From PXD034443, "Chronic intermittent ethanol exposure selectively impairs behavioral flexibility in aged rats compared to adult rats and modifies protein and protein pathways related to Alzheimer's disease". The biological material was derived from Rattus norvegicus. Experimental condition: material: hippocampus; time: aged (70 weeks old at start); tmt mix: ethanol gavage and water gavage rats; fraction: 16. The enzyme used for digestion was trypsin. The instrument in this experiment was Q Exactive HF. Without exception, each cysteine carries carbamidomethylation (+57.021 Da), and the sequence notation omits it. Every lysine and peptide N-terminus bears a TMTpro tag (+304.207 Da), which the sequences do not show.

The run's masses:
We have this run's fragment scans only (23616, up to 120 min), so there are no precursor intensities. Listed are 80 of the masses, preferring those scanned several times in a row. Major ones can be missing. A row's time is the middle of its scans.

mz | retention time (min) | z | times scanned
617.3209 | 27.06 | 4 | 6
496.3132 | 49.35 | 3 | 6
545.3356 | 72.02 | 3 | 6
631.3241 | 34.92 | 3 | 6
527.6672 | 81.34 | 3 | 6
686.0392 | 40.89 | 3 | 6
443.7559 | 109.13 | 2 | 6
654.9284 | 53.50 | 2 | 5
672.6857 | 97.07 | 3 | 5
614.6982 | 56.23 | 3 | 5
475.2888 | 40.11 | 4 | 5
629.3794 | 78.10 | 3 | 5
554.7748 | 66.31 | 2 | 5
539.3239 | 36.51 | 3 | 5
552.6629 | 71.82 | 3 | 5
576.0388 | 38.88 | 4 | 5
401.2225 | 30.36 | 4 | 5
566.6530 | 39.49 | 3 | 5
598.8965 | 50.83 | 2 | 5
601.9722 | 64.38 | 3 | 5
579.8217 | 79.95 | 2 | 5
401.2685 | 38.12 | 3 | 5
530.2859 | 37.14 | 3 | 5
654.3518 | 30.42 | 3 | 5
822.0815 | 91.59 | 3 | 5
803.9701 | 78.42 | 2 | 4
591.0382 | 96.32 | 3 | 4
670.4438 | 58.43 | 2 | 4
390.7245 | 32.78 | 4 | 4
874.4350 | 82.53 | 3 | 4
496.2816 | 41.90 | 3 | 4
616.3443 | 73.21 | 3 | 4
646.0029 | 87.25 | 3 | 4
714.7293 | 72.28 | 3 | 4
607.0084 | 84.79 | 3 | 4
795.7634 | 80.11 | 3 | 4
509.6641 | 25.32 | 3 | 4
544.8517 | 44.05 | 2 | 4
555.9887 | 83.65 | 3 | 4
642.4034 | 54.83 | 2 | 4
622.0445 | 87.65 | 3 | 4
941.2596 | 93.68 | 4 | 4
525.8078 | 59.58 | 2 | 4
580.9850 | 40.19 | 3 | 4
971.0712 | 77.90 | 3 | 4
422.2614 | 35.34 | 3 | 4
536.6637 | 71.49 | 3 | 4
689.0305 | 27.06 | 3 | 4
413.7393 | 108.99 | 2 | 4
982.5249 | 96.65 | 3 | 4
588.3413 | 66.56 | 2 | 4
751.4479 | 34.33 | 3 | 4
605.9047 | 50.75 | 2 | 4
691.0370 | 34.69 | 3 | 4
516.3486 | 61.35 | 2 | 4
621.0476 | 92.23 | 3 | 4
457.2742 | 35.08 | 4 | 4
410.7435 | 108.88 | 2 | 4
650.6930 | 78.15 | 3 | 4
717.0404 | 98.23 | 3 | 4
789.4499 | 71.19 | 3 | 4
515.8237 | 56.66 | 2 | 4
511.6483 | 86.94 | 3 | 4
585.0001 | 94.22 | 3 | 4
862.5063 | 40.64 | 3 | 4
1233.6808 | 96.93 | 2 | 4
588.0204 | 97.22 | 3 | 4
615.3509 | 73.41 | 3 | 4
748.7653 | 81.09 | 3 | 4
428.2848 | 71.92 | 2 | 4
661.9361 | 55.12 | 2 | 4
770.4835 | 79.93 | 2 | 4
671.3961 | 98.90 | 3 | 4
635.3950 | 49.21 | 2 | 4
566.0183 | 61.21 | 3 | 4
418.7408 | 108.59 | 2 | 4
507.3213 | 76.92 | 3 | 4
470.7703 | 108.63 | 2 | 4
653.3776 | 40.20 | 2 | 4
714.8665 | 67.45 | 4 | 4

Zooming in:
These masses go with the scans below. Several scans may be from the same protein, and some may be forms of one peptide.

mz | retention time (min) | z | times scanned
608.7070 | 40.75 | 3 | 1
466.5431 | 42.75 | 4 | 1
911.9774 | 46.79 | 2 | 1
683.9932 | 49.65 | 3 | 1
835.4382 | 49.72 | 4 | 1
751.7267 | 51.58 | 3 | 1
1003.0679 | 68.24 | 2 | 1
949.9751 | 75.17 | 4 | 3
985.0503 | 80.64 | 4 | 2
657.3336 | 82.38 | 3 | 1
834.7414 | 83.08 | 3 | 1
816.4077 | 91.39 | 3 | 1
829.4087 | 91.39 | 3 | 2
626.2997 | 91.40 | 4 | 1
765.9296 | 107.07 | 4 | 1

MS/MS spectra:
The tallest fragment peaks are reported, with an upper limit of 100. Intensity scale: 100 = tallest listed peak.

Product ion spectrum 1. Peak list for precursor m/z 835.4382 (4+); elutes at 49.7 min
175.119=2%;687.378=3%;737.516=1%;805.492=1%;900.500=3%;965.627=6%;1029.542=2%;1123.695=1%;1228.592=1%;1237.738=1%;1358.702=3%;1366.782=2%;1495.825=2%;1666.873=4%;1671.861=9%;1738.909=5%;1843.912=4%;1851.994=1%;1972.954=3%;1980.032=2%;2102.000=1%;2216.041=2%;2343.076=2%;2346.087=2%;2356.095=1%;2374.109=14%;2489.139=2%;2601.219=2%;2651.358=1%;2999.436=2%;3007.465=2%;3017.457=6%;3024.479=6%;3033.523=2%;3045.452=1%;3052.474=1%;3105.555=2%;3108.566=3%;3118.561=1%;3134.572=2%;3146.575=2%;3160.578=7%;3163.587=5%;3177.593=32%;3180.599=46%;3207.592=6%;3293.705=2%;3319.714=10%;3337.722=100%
Proposed peptides:
1) KLDGTNEEGDAIELSEEGRPVQTSR (confidence 0.99)
Source protein: Vesicular glutamate transporter 3 (Slc17a8, Q7TSF2)
Peak labels:
y1: 175.119
y6: 687.378
y8: 900.500
y9: 1029.542
y12: 1358.702
y15: 1671.861
y17: 1843.912
y18: 1972.954
y19: 2102.000
y20: 2216.041
y22: 2374.109
y23: 2489.139
b1: 737.516
b3: 965.627
b5: 1123.695
b6: 1237.738
b7: 1366.782
b8: 1495.825
b11: 1738.909
b12: 1851.994
y11-NH3: 1228.592
y22-H2O: 2356.095

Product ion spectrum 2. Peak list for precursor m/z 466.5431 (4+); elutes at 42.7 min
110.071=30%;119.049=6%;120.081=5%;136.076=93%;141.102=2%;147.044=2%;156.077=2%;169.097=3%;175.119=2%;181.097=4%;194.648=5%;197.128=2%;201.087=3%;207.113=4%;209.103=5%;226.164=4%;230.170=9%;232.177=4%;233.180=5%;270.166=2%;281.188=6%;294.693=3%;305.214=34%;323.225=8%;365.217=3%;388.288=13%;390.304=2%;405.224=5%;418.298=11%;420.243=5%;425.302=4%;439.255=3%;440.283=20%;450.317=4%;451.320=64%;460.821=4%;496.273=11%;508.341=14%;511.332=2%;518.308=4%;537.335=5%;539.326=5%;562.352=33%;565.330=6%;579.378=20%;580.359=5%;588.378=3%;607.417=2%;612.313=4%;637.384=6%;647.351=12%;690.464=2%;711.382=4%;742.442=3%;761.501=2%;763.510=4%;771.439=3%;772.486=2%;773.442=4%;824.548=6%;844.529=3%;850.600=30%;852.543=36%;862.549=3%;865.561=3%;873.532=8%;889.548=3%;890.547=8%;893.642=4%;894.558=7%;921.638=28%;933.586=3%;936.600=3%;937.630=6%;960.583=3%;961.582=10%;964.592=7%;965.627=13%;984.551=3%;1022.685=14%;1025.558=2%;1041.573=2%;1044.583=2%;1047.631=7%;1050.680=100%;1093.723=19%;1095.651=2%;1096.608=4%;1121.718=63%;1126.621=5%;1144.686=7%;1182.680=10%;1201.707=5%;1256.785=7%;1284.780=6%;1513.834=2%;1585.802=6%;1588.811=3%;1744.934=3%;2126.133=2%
Proposed peptides:
1) LKAEAYQK (confidence 0.99)
Source protein: Flotillin-2 (Flot2, Q9Z2S9)
Peak labels:
y1: 451.320
y1^2: 226.164
y2: 579.378
y3: 742.442
b1: 418.298
b2: 850.600
b3: 921.638
b4: 1050.680
b5: 1121.718
b6: 1284.780
y2-NH3: 562.352
a1: 390.304
a3: 893.642
a4: 1022.685
a5: 1093.723
a6: 1256.785
int. AE: 201.087
immonium Y: 136.076
tag ion: 305.214

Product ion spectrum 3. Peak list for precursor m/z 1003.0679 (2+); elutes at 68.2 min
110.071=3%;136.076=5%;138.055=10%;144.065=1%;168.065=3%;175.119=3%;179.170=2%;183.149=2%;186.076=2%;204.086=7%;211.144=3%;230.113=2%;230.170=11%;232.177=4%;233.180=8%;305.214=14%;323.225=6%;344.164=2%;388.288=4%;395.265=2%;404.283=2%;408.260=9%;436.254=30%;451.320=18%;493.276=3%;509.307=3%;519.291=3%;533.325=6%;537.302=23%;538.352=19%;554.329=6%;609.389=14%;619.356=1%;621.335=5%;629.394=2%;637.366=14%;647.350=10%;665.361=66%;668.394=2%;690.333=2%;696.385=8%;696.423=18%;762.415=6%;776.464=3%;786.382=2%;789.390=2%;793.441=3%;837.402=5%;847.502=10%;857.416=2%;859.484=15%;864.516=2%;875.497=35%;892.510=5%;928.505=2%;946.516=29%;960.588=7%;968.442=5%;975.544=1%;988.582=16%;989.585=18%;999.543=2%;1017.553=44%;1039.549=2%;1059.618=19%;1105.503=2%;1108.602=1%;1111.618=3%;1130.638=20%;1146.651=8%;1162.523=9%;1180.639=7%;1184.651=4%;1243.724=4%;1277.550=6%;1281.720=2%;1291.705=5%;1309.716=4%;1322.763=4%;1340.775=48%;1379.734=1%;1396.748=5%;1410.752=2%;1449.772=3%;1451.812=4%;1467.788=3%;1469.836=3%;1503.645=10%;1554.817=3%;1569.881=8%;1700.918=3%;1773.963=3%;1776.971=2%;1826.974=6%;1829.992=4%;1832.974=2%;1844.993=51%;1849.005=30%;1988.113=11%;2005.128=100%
Proposed peptides:
1) MTQPLIASYSASK (confidence 0.99)
Source protein: RNA-directed DNA polymerase (Hsd11b1, Q6TUH9)
Peak labels:
y1: 451.320
y2: 538.352
y3: 609.389
y4: 696.423
y5: 859.484
y6: 946.516
y7: 1017.553
y8: 1130.638
y9: 1243.724
y10: 1340.775
y12: 1569.881
b1: 436.254
b2: 537.302
b3: 665.361
b4: 762.415
b5: 875.497
b6: 988.582
b7: 1059.618
b8: 1146.651
b9: 1309.716
b10: 1396.748
b11: 1467.788
b12: 1554.817
y6-H2O: 928.505
y7-H2O: 999.543
y10-H2O: 1322.763
y11-NH3: 1451.812
b2-H2O: 519.291
b3-H2O: 647.350
b9-H2O: 1291.705
b11-H2O: 1449.772
a1: 408.260
a2: 509.307
a3: 637.366
a5: 847.502
a6: 960.588
a9: 1281.720
precursor: 2005.128
int. PL-CO: 183.149
int. PL: 211.144
int. TQ: 230.113
int. PLIA: 395.265
immonium Y: 136.076
tag ion: 305.214
b6 13C: 989.585

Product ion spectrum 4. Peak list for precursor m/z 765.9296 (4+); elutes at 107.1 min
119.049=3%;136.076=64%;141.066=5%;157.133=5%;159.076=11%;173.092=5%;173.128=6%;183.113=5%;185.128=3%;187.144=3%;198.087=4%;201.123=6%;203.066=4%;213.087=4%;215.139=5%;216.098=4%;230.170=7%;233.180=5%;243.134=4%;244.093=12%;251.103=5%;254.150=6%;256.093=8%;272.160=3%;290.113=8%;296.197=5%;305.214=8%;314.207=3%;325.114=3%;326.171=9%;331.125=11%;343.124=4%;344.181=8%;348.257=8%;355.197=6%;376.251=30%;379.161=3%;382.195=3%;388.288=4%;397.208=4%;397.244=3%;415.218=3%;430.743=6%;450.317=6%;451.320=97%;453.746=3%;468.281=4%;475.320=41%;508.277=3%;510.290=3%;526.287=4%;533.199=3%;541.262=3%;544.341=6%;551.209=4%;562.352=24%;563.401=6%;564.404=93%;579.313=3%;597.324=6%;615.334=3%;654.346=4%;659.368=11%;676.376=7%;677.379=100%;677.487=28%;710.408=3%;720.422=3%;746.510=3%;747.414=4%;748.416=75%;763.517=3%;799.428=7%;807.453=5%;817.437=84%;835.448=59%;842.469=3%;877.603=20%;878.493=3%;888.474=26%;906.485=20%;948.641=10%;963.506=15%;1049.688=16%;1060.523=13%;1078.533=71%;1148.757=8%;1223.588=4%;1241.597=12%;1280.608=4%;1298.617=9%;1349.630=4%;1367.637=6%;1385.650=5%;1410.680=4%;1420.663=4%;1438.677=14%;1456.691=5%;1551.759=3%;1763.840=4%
Proposed peptides:
1) AVSDASAGDYGSAIETLVTAISLIK (confidence 0.99)
Source protein: Cleavage and polyadenylation specificity factor subunit 6 (Cpsf6, A6IGS9)
Peak labels:
y1: 451.320
y2: 564.404
y3: 677.487
y5: 877.603
y6: 948.641
y7: 1049.688
y8: 1148.757
b1: 376.251
b2: 475.320
b3: 562.352
b4: 677.379
b5: 748.416
b6: 835.448
b7: 906.485
b8: 963.506
b9: 1078.533
b10: 1241.597
b11: 1298.617
b12: 1385.650
b13: 1456.691
y4-H2O: 746.510
b3-H2O: 544.341
b4-H2O: 659.368
b6-H2O: 817.437
b7-H2O: 888.474
b9-H2O: 1060.523
b10-H2O: 1223.588
b11-H2O: 1280.608
b12-H2O: 1367.637
b13-H2O: 1438.677
b14-H2O: 1551.759
a1: 348.257
a5: 720.422
a6: 807.453
a7: 878.493
int. AS-H2O: 141.066
int. AI-CO: 157.133
int. AS: 159.076
int. TA: 173.092
int. VT-CO: 173.128
int. VT-H2O: 183.113
int. AI: 185.128
int. TL-CO: 187.144
int. SAG-H2O: 198.087
int. VT: 201.123
int. SD: 203.066
int. TL: 215.139
int. SAG: 216.098
int. IE: 243.134
int. AGD: 244.093
int. SAI-H2O: 254.150
int. SAI: 272.160
int. TLV-H2O: 296.197
int. TLV: 314.207
int. IET-H2O: 326.171
int. SAGD: 331.125
int. IET: 344.181
int. YGSA: 379.161
int. AIET: 415.218
immonium Y: 136.076
tag ion: 305.214

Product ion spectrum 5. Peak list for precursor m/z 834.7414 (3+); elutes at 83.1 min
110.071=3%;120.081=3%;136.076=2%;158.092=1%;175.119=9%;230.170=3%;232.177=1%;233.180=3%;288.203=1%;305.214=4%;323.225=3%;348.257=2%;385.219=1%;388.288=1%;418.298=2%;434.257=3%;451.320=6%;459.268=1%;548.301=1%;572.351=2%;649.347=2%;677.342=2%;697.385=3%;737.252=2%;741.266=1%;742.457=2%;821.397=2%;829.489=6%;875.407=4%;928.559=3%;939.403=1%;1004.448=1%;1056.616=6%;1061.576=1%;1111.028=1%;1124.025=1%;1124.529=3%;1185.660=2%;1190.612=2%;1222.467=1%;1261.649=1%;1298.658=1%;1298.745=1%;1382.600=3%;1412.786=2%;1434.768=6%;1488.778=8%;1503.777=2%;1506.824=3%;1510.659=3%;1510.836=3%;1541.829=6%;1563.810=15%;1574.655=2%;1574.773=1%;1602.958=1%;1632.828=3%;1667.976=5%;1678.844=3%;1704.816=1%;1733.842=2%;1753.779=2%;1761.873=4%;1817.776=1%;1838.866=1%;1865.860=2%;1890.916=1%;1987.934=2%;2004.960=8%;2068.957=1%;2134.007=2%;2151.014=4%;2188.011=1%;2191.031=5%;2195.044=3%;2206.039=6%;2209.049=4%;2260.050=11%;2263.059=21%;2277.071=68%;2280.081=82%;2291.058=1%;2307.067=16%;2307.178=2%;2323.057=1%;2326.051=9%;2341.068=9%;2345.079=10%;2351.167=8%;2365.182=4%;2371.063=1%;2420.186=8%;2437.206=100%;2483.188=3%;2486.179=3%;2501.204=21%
Proposed peptides:
1) ENEM(ox)DENLEQVSGIIGNLR with a sodium ion in place of a proton (+21.982 Da) (unlocalised) (confidence 0.40)
Source protein: Synaptosomal-associated protein 25 (Snap25, P60881), if the peptide is right
Peak labels:
y1: 175.119
y2: 288.203
y4: 459.268
y5: 572.351
y7: 742.457
y8: 829.489
y9: 928.559
y10: 1056.616
y11: 1185.660
y12: 1298.745
y13: 1412.786
y14: 1563.810
y15: 1678.844
y18: 2068.957
b1: 434.257
b2: 548.301
b3: 677.342
b5: 939.403
b10: 1574.655
b13: 1817.776
y1-NH3: 158.092
y3-NH3: 385.219
y16-CH4SO: 1761.873
y17-CH4SO: 1890.916
y18-CH4SO: 2004.960
b5-CH4SO: 875.407
b9-CH4SO: 1382.600
b10-CH4SO: 1510.659
b13-CH4SO: 1753.779
b17-CH4SO: 2151.014
a3: 649.347
tag ion: 305.214

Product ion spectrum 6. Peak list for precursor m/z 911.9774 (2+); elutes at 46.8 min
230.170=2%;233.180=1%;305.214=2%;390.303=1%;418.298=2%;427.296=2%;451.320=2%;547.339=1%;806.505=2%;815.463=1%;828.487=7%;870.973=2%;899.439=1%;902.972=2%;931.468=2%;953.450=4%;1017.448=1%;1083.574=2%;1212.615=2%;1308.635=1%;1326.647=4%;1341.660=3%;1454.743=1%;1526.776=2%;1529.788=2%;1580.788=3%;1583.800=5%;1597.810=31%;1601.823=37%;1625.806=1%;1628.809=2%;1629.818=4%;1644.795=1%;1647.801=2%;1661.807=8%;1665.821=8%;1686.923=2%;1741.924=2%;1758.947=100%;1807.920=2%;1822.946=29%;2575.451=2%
Proposed peptides:
1) IEEGM(ox)DQINK and a sodium ion in place of a proton (+21.982 Da), position not fixed by the fragments (confidence 0.40)
Source protein: Synaptosomal-associated protein 25 (Snap25, P60881) (or a close relative), if the peptide is right
Peak labels:
y1: 451.320
y4: 806.505
b1: 418.298
b2: 547.339
b6: 1017.448
y7-CH4SO: 1083.574
y8-CH4SO: 1212.615
y9-CH4SO: 1341.660
b6-CH4SO: 953.450
b9-CH4SO: 1308.635
a1: 390.303
precursor-H2O^2: 902.972
precursor: 1822.946
tag ion: 305.214

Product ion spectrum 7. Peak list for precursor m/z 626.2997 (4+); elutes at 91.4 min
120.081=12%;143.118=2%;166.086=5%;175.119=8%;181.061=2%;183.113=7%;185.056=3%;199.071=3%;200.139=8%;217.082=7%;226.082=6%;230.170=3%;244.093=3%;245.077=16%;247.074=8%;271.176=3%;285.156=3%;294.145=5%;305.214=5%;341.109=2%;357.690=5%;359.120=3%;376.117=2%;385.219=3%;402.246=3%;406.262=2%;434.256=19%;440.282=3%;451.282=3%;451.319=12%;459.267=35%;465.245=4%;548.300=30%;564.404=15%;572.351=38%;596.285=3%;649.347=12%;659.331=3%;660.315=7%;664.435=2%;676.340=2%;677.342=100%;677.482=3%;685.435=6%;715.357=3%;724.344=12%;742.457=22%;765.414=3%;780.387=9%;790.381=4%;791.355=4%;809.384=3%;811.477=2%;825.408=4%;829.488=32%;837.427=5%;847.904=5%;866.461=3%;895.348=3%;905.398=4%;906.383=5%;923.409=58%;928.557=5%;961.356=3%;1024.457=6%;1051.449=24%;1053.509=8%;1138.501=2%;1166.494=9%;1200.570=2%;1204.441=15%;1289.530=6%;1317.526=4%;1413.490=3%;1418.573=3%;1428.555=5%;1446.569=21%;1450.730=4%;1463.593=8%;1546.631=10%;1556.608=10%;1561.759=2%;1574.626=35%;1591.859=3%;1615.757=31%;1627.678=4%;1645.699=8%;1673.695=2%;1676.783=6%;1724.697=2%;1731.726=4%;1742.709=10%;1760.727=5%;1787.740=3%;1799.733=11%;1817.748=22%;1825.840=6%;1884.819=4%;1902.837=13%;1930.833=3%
Proposed peptides:
1) ENEMDENLEQVSGIIGNLR and a calcium ion in place of two protons (+37.947 Da), position not fixed by the fragments (confidence 0.90)
Source protein: Synaptosomal-associated protein 25 (Snap25, P60881)
Peak labels:
y1: 175.119
y3: 402.246
y4: 459.267
y5: 572.351
y6: 685.435
y7: 742.457
y8: 829.488
y9: 928.557
y13: 1450.730
y15^2: 847.904
y16: 1825.840
b1: 434.256
b2: 548.300
b3: 677.342
b5: 923.409
b7: 1166.494
b9: 1446.569
b10: 1574.626
b11: 1673.695
b12: 1760.727
b13: 1817.748
b14: 1930.833
y2-NH3: 271.176
y3-NH3: 385.219
y8-H2O: 811.477
y14-H2O: 1561.759
y15-H2O: 1676.783
b3-H2O: 659.331
b3-NH3: 660.315
b4-NH3: 791.355
b5-H2O: 905.398
b5-NH3: 906.383
b9-H2O: 1428.555
b10-H2O: 1556.608
b12-H2O: 1742.709
b13-H2O: 1799.733
a1: 406.262
a3: 649.347
a7: 1138.501
a9: 1418.573
a10: 1546.631
a11: 1645.699
a14: 1902.837
int. DE-CO: 217.082
int. NE-H2O: 226.082
int. NE: 244.093
int. DE: 245.077
int. MD: 247.074
int. IGN: 285.156
int. DEN-H2O: 341.109
int. DEN: 359.120
int. EMD: 376.117
tag ion: 305.214

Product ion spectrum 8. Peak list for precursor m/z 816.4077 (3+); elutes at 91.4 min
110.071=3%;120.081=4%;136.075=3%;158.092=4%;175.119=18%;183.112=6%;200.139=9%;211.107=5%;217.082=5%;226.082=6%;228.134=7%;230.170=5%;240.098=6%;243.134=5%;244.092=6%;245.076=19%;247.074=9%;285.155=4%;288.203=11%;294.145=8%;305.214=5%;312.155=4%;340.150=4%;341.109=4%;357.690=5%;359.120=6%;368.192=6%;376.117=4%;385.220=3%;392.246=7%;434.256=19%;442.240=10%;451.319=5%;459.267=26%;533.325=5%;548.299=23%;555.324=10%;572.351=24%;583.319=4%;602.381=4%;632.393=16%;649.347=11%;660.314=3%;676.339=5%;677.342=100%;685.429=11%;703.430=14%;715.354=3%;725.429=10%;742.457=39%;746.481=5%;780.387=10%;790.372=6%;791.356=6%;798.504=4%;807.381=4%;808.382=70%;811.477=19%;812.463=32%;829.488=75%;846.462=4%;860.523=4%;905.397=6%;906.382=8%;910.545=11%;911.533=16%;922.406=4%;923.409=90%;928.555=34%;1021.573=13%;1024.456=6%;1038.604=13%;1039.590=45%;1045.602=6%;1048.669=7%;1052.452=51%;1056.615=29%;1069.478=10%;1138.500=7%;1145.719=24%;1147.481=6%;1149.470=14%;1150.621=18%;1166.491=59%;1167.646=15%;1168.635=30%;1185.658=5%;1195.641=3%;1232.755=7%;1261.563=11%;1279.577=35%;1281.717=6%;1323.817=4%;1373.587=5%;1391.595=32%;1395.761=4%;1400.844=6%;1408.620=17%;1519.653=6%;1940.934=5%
Proposed peptides:
1) ENEMDENLEQ(-nh3)VSGIIGNLR (confidence 0.45)
2) ENEMDEN(-nh3)LEQVSGIIGNLR (confidence 0.05)
The doubt is over which residue is modified.
Source protein: Synaptosomal-associated protein 25 (Snap25, P60881), if the peptide is right
Peak labels (first sequence):
y1: 175.119
y2: 288.203
y4: 459.267
y5: 572.351
y6: 685.429
y7: 742.457
y8: 829.488
y9: 928.555
y10: 1039.590
y11: 1168.635
y12: 1281.717
y13: 1395.761
b1: 434.256
b2: 548.299
b3: 677.342
b4: 808.382
b5: 923.409
b6: 1052.452
b7: 1166.491
b8: 1279.577
b9: 1408.620
b10: 1519.653
y1-NH3: 158.092
y3-NH3: 385.220
y4-NH3: 442.240
y5-NH3: 555.324
y7-NH3: 725.429
y8-H2O: 811.477
y8-NH3: 812.463
y9-H2O: 910.545
y9-NH3: 911.533
y10-H2O: 1021.573
y11-H2O: 1150.621
b3-NH3: 660.314
b4-H2O: 790.372
b4-NH3: 791.356
b5-H2O: 905.397
b5-NH3: 906.382
b7-NH3: 1149.470
b8-H2O: 1261.563
b9-NH3: 1391.595
a3: 649.347
a4: 780.387
a6: 1024.456
a7: 1138.500
int. Q(-nh3)V-CO: 183.112
int. NL-CO: 200.139
int. Q(-nh3)V: 211.107
int. DE-CO: 217.082
int. NE-H2O: 226.082
int. NL: 228.134
int. LE: 243.134
int. NE: 244.092
int. DE: 245.076
int. MD: 247.074
int. IGN: 285.155
int. EQ(-nh3)V: 340.150
int. DEN-H2O: 341.109
int. DEN: 359.120
int. EMD: 376.117
tag ion: 305.214

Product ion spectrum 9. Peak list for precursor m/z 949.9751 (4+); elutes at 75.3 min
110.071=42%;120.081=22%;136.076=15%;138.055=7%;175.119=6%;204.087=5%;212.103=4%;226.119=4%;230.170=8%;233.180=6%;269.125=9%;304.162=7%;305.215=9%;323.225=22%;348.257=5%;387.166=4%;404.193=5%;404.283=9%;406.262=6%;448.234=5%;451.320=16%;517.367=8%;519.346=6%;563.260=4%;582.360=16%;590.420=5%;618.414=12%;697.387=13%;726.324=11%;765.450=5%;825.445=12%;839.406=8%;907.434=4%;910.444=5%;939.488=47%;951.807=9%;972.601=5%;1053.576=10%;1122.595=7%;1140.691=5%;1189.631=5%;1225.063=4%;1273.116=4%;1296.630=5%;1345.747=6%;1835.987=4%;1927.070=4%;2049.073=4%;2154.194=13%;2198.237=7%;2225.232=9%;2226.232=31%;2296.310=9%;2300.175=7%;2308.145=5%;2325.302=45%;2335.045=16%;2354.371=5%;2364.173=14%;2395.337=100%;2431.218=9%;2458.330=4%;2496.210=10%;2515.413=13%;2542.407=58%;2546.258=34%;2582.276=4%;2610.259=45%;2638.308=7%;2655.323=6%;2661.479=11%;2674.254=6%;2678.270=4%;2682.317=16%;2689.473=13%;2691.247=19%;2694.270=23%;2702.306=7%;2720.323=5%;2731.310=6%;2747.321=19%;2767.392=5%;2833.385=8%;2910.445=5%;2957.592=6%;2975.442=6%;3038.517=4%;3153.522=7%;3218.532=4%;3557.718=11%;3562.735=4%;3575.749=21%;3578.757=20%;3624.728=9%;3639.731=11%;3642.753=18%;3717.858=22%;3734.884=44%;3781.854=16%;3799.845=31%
Proposed peptides:
1) TLVM(ox)LDEQGEQLDRVEEGMNHINQDMK (confidence 0.90)
Source protein: a variant or close relative of Synaptosomal-associated protein 25 (Snap25, P60881)
Peak labels:
y1: 451.320
y2: 582.360
y3: 697.387
y4: 825.445
y5: 939.488
y7: 1189.631
b1: 406.262
b2: 519.346
b3: 618.414
b4: 765.450
b7: 1122.595
a3: 590.420
immonium H: 110.071
tag ion: 305.215

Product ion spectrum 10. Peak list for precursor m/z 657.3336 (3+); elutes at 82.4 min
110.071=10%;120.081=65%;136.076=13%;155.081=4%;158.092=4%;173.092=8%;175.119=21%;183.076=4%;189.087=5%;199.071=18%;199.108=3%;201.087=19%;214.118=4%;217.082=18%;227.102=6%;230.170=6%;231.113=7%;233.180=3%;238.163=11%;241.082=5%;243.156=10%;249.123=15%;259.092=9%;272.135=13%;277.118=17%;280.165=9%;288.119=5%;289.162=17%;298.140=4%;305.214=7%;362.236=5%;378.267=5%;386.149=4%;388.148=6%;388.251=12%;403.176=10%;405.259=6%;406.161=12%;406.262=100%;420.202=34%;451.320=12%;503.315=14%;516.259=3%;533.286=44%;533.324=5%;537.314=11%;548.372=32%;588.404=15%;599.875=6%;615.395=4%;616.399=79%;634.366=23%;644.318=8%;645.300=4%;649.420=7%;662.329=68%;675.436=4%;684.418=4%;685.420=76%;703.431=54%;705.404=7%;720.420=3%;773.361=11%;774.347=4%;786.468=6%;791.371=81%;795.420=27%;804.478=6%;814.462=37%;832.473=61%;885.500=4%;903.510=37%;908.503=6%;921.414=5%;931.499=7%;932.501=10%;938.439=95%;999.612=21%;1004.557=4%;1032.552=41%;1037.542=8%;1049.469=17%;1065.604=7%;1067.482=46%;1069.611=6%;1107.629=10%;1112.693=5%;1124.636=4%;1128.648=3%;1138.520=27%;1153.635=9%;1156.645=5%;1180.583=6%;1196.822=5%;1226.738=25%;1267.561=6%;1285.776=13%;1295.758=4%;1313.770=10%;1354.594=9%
Proposed peptides:
1) TPLSEAEFEEIMNR (confidence 0.99)
Source protein: Cleavage and polyadenylation specificity factor subunit 6 (Cpsf6, A6IGS9)
Peak labels:
y1: 175.119
y2: 289.162
y3: 420.202
y4: 533.286
y5: 662.329
y6: 791.371
y7: 938.439
y8: 1067.482
y9: 1138.520
y10: 1267.561
y11: 1354.594
b1: 406.262
b2: 503.315
b3: 616.399
b4: 703.431
b5: 832.473
b6: 903.510
b7: 1032.552
y1-NH3: 158.092
y2-NH3: 272.135
y3-NH3: 403.176
y4-NH3: 516.259
y5-H2O: 644.318
y5-NH3: 645.300
y6-H2O: 773.361
y6-NH3: 774.347
y7-NH3: 921.414
y8-H2O: 1049.469
b4-H2O: 685.420
b5-H2O: 814.462
b6-H2O: 885.500
a1: 378.267
a3: 588.404
a4: 675.436
a5: 804.478
a7: 1004.557
int. EA-CO: 173.092
int. EA-H2O: 183.076
int. SE-CO: 189.087
int. SE-H2O: 199.071
int. EA: 201.087
int. SE: 217.082
int. EE-H2O: 241.082
int. EF-CO: 249.123
int. EE: 259.092
int. EF: 277.118
int. SEA: 288.119
int. EFE-H2O: 388.148
int. EFE: 406.161
immonium F: 120.081
tag ion: 305.214

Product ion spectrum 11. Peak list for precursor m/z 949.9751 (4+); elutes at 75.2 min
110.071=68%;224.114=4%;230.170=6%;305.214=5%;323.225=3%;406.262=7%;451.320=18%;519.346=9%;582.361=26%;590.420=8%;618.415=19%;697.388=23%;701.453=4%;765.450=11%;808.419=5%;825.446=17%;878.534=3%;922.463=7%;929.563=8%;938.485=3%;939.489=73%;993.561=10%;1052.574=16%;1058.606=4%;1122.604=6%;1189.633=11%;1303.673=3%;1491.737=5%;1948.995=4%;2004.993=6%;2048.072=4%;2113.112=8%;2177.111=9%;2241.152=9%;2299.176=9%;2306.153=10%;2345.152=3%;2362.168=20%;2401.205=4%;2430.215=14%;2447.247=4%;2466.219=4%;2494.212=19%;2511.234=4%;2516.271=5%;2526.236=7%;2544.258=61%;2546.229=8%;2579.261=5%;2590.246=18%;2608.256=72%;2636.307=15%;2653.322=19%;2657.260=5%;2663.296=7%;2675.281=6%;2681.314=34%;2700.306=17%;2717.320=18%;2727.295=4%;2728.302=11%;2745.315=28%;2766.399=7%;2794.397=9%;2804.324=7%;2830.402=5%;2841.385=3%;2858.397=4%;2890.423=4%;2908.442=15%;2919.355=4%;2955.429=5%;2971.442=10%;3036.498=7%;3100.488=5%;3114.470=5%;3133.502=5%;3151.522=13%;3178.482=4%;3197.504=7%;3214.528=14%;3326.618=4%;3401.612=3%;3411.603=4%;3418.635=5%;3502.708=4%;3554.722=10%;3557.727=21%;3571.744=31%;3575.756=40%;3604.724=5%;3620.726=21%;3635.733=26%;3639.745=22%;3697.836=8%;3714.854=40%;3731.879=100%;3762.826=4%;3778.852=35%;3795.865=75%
The same precursor as scan 9 and at about the same time. Shared peaks include scan 9's b4, b7, y1, y2, y3, y4, y5 and y7.
Proposed peptides:
1) TLVM(ox)LDEQGEQLDRVEEGMNHINQDMK (confidence 0.99)
Source protein: a variant or close relative of Synaptosomal-associated protein 25 (Snap25, P60881)
Peak labels:
y1: 451.320
y2: 582.361
y3: 697.388
y4: 825.446
y5: 939.489
y6: 1052.574
y7: 1189.633
y8: 1303.673
y10: 1491.737
y14: 2004.993
y20: 2675.281
y21: 2804.324
y22: 2919.355
b1: 406.262
b2: 519.346
b3: 618.415
b4: 765.450
b5: 878.534
b6: 993.561
b7: 1122.604
b14: 1948.995
b15: 2048.072
b16: 2177.111
b17: 2306.153
b19: 2494.212
b20: 2608.256
b21: 2745.315
b22: 2858.397
b24: 3100.488
y4-NH3: 808.419
y5-NH3: 922.463
y20-H2O: 2657.260
y25-CH4SO: 3214.528
b4-CH4SO: 701.453
b6-CH4SO: 929.563
b7-CH4SO: 1058.606
b16-CH4SO: 2113.112
b18-CH4SO: 2299.176
b18-H2O: 2345.152
b19-CH4SO: 2430.215
b20-CH4SO: 2544.258
b20-H2O: 2590.246
b21-CH4SO: 2681.314
b21-H2O: 2727.295
b21-NH3: 2728.302
b22-CH4SO: 2794.397
b22-NH3: 2841.385
b23-CH4SO: 2908.442
b23-NH3: 2955.429
b24-CH4SO: 3036.498
b25-CH4SO: 3151.522
b25-H2O: 3197.504
a3: 590.420
a19: 2466.219
a21: 2717.320
a22: 2830.402
immonium H: 110.071
tag ion: 305.214

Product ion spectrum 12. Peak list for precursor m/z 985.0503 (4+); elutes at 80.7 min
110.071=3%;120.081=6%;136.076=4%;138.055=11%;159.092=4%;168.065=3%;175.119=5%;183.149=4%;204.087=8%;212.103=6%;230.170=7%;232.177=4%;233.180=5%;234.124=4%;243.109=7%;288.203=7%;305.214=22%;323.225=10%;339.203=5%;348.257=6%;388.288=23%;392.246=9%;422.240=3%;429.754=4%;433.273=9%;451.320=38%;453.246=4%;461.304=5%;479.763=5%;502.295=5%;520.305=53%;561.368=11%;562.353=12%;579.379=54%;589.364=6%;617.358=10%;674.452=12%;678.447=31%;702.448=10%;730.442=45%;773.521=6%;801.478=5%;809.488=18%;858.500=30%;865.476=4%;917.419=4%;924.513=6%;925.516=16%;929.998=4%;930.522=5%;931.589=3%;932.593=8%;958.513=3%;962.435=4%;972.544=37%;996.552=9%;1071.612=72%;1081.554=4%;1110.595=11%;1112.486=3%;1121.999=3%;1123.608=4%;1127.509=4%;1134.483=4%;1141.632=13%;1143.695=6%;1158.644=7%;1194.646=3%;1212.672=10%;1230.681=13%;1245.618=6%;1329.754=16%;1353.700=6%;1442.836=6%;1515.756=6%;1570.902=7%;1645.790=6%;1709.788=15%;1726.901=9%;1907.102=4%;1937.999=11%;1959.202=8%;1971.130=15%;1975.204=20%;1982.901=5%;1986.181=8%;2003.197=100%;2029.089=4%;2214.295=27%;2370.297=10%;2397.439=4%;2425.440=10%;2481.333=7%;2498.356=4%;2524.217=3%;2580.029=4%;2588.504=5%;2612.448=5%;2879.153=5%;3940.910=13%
Proposed peptides:
1) SQPLQNVSAVLQKPNPLYNQNADMVQK (confidence 0.99)
Source protein: RCG33497, isoform CRA_a (rCG_33497, A6HDQ0)
Peak labels:
y1: 451.320
y2: 579.379
y3: 678.447
y4: 809.488
y5: 924.513
b1: 392.246
b2: 520.305
b3: 617.358
b4: 730.442
b5: 858.500
b6: 972.544
b7: 1071.612
b8: 1158.644
y2-H2O: 561.368
y2-NH3: 562.353
b2-H2O: 502.295
a3: 589.364
a4: 702.448
int. QPL: 339.203
int. PNPL: 422.240
int. PLQN: 453.246
int. LQK: 674.452
int. VLQK: 773.521
immonium Y: 136.076
tag ion: 305.214

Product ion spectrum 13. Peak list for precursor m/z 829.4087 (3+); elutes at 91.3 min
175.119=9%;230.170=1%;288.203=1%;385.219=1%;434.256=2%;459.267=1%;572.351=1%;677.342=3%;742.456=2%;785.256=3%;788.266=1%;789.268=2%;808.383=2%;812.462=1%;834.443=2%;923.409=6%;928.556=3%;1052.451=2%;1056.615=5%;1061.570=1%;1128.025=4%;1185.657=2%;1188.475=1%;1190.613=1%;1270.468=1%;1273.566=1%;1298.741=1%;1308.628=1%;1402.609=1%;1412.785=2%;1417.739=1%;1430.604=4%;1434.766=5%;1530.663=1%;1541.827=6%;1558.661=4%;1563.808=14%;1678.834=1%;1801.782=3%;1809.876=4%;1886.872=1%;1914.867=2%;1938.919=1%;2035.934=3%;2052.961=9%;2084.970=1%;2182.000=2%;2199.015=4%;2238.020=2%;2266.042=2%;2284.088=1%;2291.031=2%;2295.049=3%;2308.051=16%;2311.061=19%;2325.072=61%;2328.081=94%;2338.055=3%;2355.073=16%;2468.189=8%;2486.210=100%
Against scan 7, the neutral mass is about 15.97 Da lighter. Recurring here: that scan's b1, b3, b5, y1, y4, y5, y7 and y9. Shifted by that mass: that scan's b9 to 1430.604, b10 to 1558.661, b13 to 1801.782, b14 to 1914.867, y16 to 1809.876.
Proposed peptides:
1) ENEMDENLEQVSGIIGNLR, carrying a sodium ion in place of a proton (+21.982 Da) at an undetermined site (confidence 0.90)
Source protein: Synaptosomal-associated protein 25 (Snap25, P60881)
Peak labels:
y1: 175.119
y2: 288.203
y4: 459.267
y5: 572.351
y7: 742.456
y9: 928.556
y10: 1056.615
y11: 1185.657
y12: 1298.741
y13: 1412.785
y14: 1563.808
y15: 1678.834
y16: 1809.876
y17: 1938.919
y18: 2052.961
b1: 434.256
b3: 677.342
b4: 808.383
b5: 923.409
b7: 1188.475
b9: 1430.604
b10: 1558.661
b13: 1801.782
b14: 1914.867
b16: 2084.970
b17: 2199.015
y3-NH3: 385.219
y8-NH3: 812.462
y18-NH3: 2035.934
b17-NH3: 2182.000
a9: 1402.609
a10: 1530.663
a14: 1886.872
precursor: 2486.210

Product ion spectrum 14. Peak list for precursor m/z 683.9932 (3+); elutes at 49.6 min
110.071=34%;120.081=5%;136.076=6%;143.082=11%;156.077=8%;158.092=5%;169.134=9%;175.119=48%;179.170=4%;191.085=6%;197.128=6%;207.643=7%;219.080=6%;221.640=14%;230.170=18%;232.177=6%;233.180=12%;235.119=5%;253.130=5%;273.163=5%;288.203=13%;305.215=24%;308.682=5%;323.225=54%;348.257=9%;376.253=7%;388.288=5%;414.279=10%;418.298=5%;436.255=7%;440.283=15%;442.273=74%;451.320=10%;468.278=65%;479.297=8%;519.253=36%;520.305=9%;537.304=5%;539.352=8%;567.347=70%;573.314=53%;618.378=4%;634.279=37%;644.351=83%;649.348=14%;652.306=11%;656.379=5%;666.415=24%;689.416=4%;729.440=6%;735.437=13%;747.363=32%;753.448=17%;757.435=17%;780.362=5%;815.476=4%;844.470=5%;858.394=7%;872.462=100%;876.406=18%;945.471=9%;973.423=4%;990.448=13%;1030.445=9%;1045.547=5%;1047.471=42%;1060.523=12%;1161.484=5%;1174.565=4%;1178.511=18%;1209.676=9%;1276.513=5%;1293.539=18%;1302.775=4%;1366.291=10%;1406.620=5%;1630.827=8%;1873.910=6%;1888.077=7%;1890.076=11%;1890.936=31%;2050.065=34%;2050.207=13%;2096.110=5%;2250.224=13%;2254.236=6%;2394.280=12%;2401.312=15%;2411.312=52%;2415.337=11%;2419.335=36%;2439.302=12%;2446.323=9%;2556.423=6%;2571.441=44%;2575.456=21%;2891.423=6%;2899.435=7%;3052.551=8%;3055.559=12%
Proposed peptides:
1) HMALDMGNEIDTQN(deam)R (confidence 0.95)
Source protein: Synaptosomal-associated protein 25 (Snap25, P60881)
Peak labels:
y1: 175.119
y4: 519.253
y5: 634.279
y6: 747.363
y7: 876.406
y8: 990.448
y9: 1047.471
y10: 1178.511
y11: 1293.539
y12: 1406.620
b1: 442.273
b1^2: 221.640
b2: 573.314
b3: 644.351
b4: 757.435
b5: 872.462
b7: 1060.523
b8: 1174.565
b9^2: 652.306
y1-NH3: 158.092
y7-H2O: 858.394
y8-NH3: 973.423
y9-NH3: 1030.445
y10-NH3: 1161.484
y11-NH3: 1276.513
a1: 414.279
a4: 729.440
a5: 844.470
immonium H: 110.071
tag ion: 305.215

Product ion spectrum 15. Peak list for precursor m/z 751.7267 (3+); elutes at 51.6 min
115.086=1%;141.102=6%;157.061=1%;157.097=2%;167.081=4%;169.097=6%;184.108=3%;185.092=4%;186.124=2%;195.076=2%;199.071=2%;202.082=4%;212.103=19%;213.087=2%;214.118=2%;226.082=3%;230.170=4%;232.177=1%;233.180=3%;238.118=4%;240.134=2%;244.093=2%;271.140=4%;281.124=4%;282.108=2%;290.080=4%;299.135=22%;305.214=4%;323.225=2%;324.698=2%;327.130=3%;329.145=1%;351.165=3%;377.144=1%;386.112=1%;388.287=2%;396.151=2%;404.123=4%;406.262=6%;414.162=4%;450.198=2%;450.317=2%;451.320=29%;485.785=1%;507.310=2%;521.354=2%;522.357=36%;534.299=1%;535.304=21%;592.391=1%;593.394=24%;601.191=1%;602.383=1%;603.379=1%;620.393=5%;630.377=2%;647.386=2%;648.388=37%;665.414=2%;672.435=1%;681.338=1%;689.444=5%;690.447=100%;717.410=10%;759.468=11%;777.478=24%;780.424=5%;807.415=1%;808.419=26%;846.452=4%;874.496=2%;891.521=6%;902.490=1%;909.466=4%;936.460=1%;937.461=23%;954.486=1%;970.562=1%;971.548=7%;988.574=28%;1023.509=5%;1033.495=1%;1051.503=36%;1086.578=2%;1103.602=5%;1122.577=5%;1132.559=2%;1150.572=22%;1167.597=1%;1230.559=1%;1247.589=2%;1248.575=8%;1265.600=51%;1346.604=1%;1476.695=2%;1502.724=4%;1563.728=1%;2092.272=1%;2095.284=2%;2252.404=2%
Proposed peptides:
1) TELCENVDPNSPAAK (confidence 0.99)
Source protein: Metabotropic glutamate receptor 7 (Grm7, P35400)
Peak labels:
y1: 451.320
y2: 522.357
y3: 593.394
y4: 690.447
y5: 777.478
y6: 891.521
y7: 988.574
y8: 1103.602
b1: 406.262
b2: 535.304
b3: 648.388
b4: 808.419
b5: 937.461
b6: 1051.503
b7: 1150.572
b8: 1265.600
b10: 1476.695
b11: 1563.728
y4-H2O: 672.435
y5-H2O: 759.468
y6-NH3: 874.496
y7-H2O: 970.562
y7-NH3: 971.548
y7-H2O^2: 485.785
y8-NH3: 1086.578
b3-H2O: 630.377
b6-H2O: 1033.495
b7-H2O: 1132.559
b8-H2O: 1247.589
b8-NH3: 1248.575
a2: 507.310
a3: 620.393
a4: 780.424
a5: 909.466
a6: 1023.509
a7: 1122.577
int. PA-CO: 141.102
int. SP-CO: 157.097
int. SP-H2O: 167.081
int. PA: 169.097
int. PN-CO: 184.108
int. SP: 185.092
int. NV-CO: 186.124
int. NS: 202.082
int. PN: 212.103
int. DP: 213.087
int. NV: 214.118
int. EN-H2O: 226.082
int. PAA: 240.134
int. EN: 244.093
int. PNS-H2O: 281.124
int. CE: 290.080
int. PNS: 299.135
int. DPN: 327.130
int. NVD: 329.145
int. CEN-H2O: 386.112
int. CEN: 404.123
int. DPNS: 414.162
tag ion: 305.214

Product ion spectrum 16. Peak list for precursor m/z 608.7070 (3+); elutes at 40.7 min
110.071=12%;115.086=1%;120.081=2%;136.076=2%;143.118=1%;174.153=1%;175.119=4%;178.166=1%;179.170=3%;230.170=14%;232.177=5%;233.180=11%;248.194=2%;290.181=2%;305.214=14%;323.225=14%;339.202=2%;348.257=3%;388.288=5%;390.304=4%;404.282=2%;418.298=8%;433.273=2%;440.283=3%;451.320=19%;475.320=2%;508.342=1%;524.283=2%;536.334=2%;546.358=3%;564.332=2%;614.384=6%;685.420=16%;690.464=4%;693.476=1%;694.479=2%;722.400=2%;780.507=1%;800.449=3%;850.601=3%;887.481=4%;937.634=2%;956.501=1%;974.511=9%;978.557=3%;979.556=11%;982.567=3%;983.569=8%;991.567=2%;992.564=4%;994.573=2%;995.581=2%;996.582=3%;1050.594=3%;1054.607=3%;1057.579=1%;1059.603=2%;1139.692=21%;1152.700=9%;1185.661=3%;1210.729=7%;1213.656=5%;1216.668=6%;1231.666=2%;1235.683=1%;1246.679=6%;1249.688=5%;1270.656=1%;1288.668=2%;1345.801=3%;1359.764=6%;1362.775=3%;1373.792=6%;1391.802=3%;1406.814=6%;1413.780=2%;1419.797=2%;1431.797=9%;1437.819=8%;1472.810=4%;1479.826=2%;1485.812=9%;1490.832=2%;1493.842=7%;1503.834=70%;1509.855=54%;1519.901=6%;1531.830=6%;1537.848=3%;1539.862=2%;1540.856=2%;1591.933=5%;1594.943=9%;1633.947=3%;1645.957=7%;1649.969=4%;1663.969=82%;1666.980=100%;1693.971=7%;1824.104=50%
Proposed peptides:
1) LKSSDAYK (confidence 0.90)
Source protein: Synaptosomal-associated protein 25 (Snap25, P60881)
Peak labels:
y1: 451.320
y2: 614.384
y3: 685.420
y4: 800.449
y5: 887.481
y6: 974.511
y7: 1406.814
b1: 418.298
b2: 850.601
b3: 937.634
b5: 1139.692
b6: 1210.729
b7: 1373.792
y6-H2O: 956.501
a1: 390.304
a7: 1345.801
precursor: 1824.104
immonium Y: 136.076
tag ion: 305.214

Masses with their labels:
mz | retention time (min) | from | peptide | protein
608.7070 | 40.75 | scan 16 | LKSSDAYK | Snap25
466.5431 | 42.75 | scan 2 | LKAEAYQK | Flot2
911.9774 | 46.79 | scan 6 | IEEGM(ox)DQINK with a sodium ion in place of a proton (+21.982 Da); the site is not settled (only a guess) | Snap25 (or a close relative), if the peptide is right
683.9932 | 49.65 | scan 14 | HMALDMGNEIDTQN(deam)R | Snap25
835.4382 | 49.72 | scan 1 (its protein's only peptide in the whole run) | KLDGTNEEGDAIELSEEGRPVQTSR | Slc17a8 (rests on one peptide)
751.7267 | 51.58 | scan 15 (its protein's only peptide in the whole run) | TELCENVDPNSPAAK | Grm7 (rests on one peptide)
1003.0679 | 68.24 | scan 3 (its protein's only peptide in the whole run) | MTQPLIASYSASK | Hsd11b1 (rests on one peptide)
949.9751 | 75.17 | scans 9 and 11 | TLVM(ox)LDEQGEQLDRVEEGMNHINQDMK | a variant or close relative of Snap25
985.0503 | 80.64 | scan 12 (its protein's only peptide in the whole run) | SQPLQNVSAVLQKPNPLYNQNADMVQK | RCG33497, isoform CRA_a (A6HDQ0) (rests on one peptide)
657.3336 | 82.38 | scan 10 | TPLSEAEFEEIMNR | Cpsf6
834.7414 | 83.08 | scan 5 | ENEM(ox)DENLEQVSGIIGNLR with a sodium ion in place of a proton (+21.982 Da) (unlocalised) (only a guess) | Snap25, if the peptide is right
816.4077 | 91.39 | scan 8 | ENEMDENLEQ(-nh3)VSGIIGNLR (only a guess) | Snap25, if the peptide is right
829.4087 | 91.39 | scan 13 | ENEMDENLEQVSGIIGNLR with a sodium ion in place of a proton (+21.982 Da); the site is not settled | Snap25
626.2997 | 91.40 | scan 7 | ENEMDENLEQVSGIIGNLR with a calcium ion in place of two protons (+37.947 Da) (unlocalised) | Snap25
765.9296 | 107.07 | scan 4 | AVSDASAGDYGSAIETLVTAISLIK | Cpsf6

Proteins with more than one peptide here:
- Scans 4 and 10: 2 peptides of Cleavage and polyadenylation specificity factor subunit 6 (Cpsf6, A6IGS9). These scans cover residues 444-457 and 469-493 of its 588 residues.
- Scans 7, 9, 11, 13, 14 and 16: 4 peptides of Synaptosomal-associated protein 25 (Snap25, P60881) or of its close relatives. Scans 5, 6 and 8 may belong here too.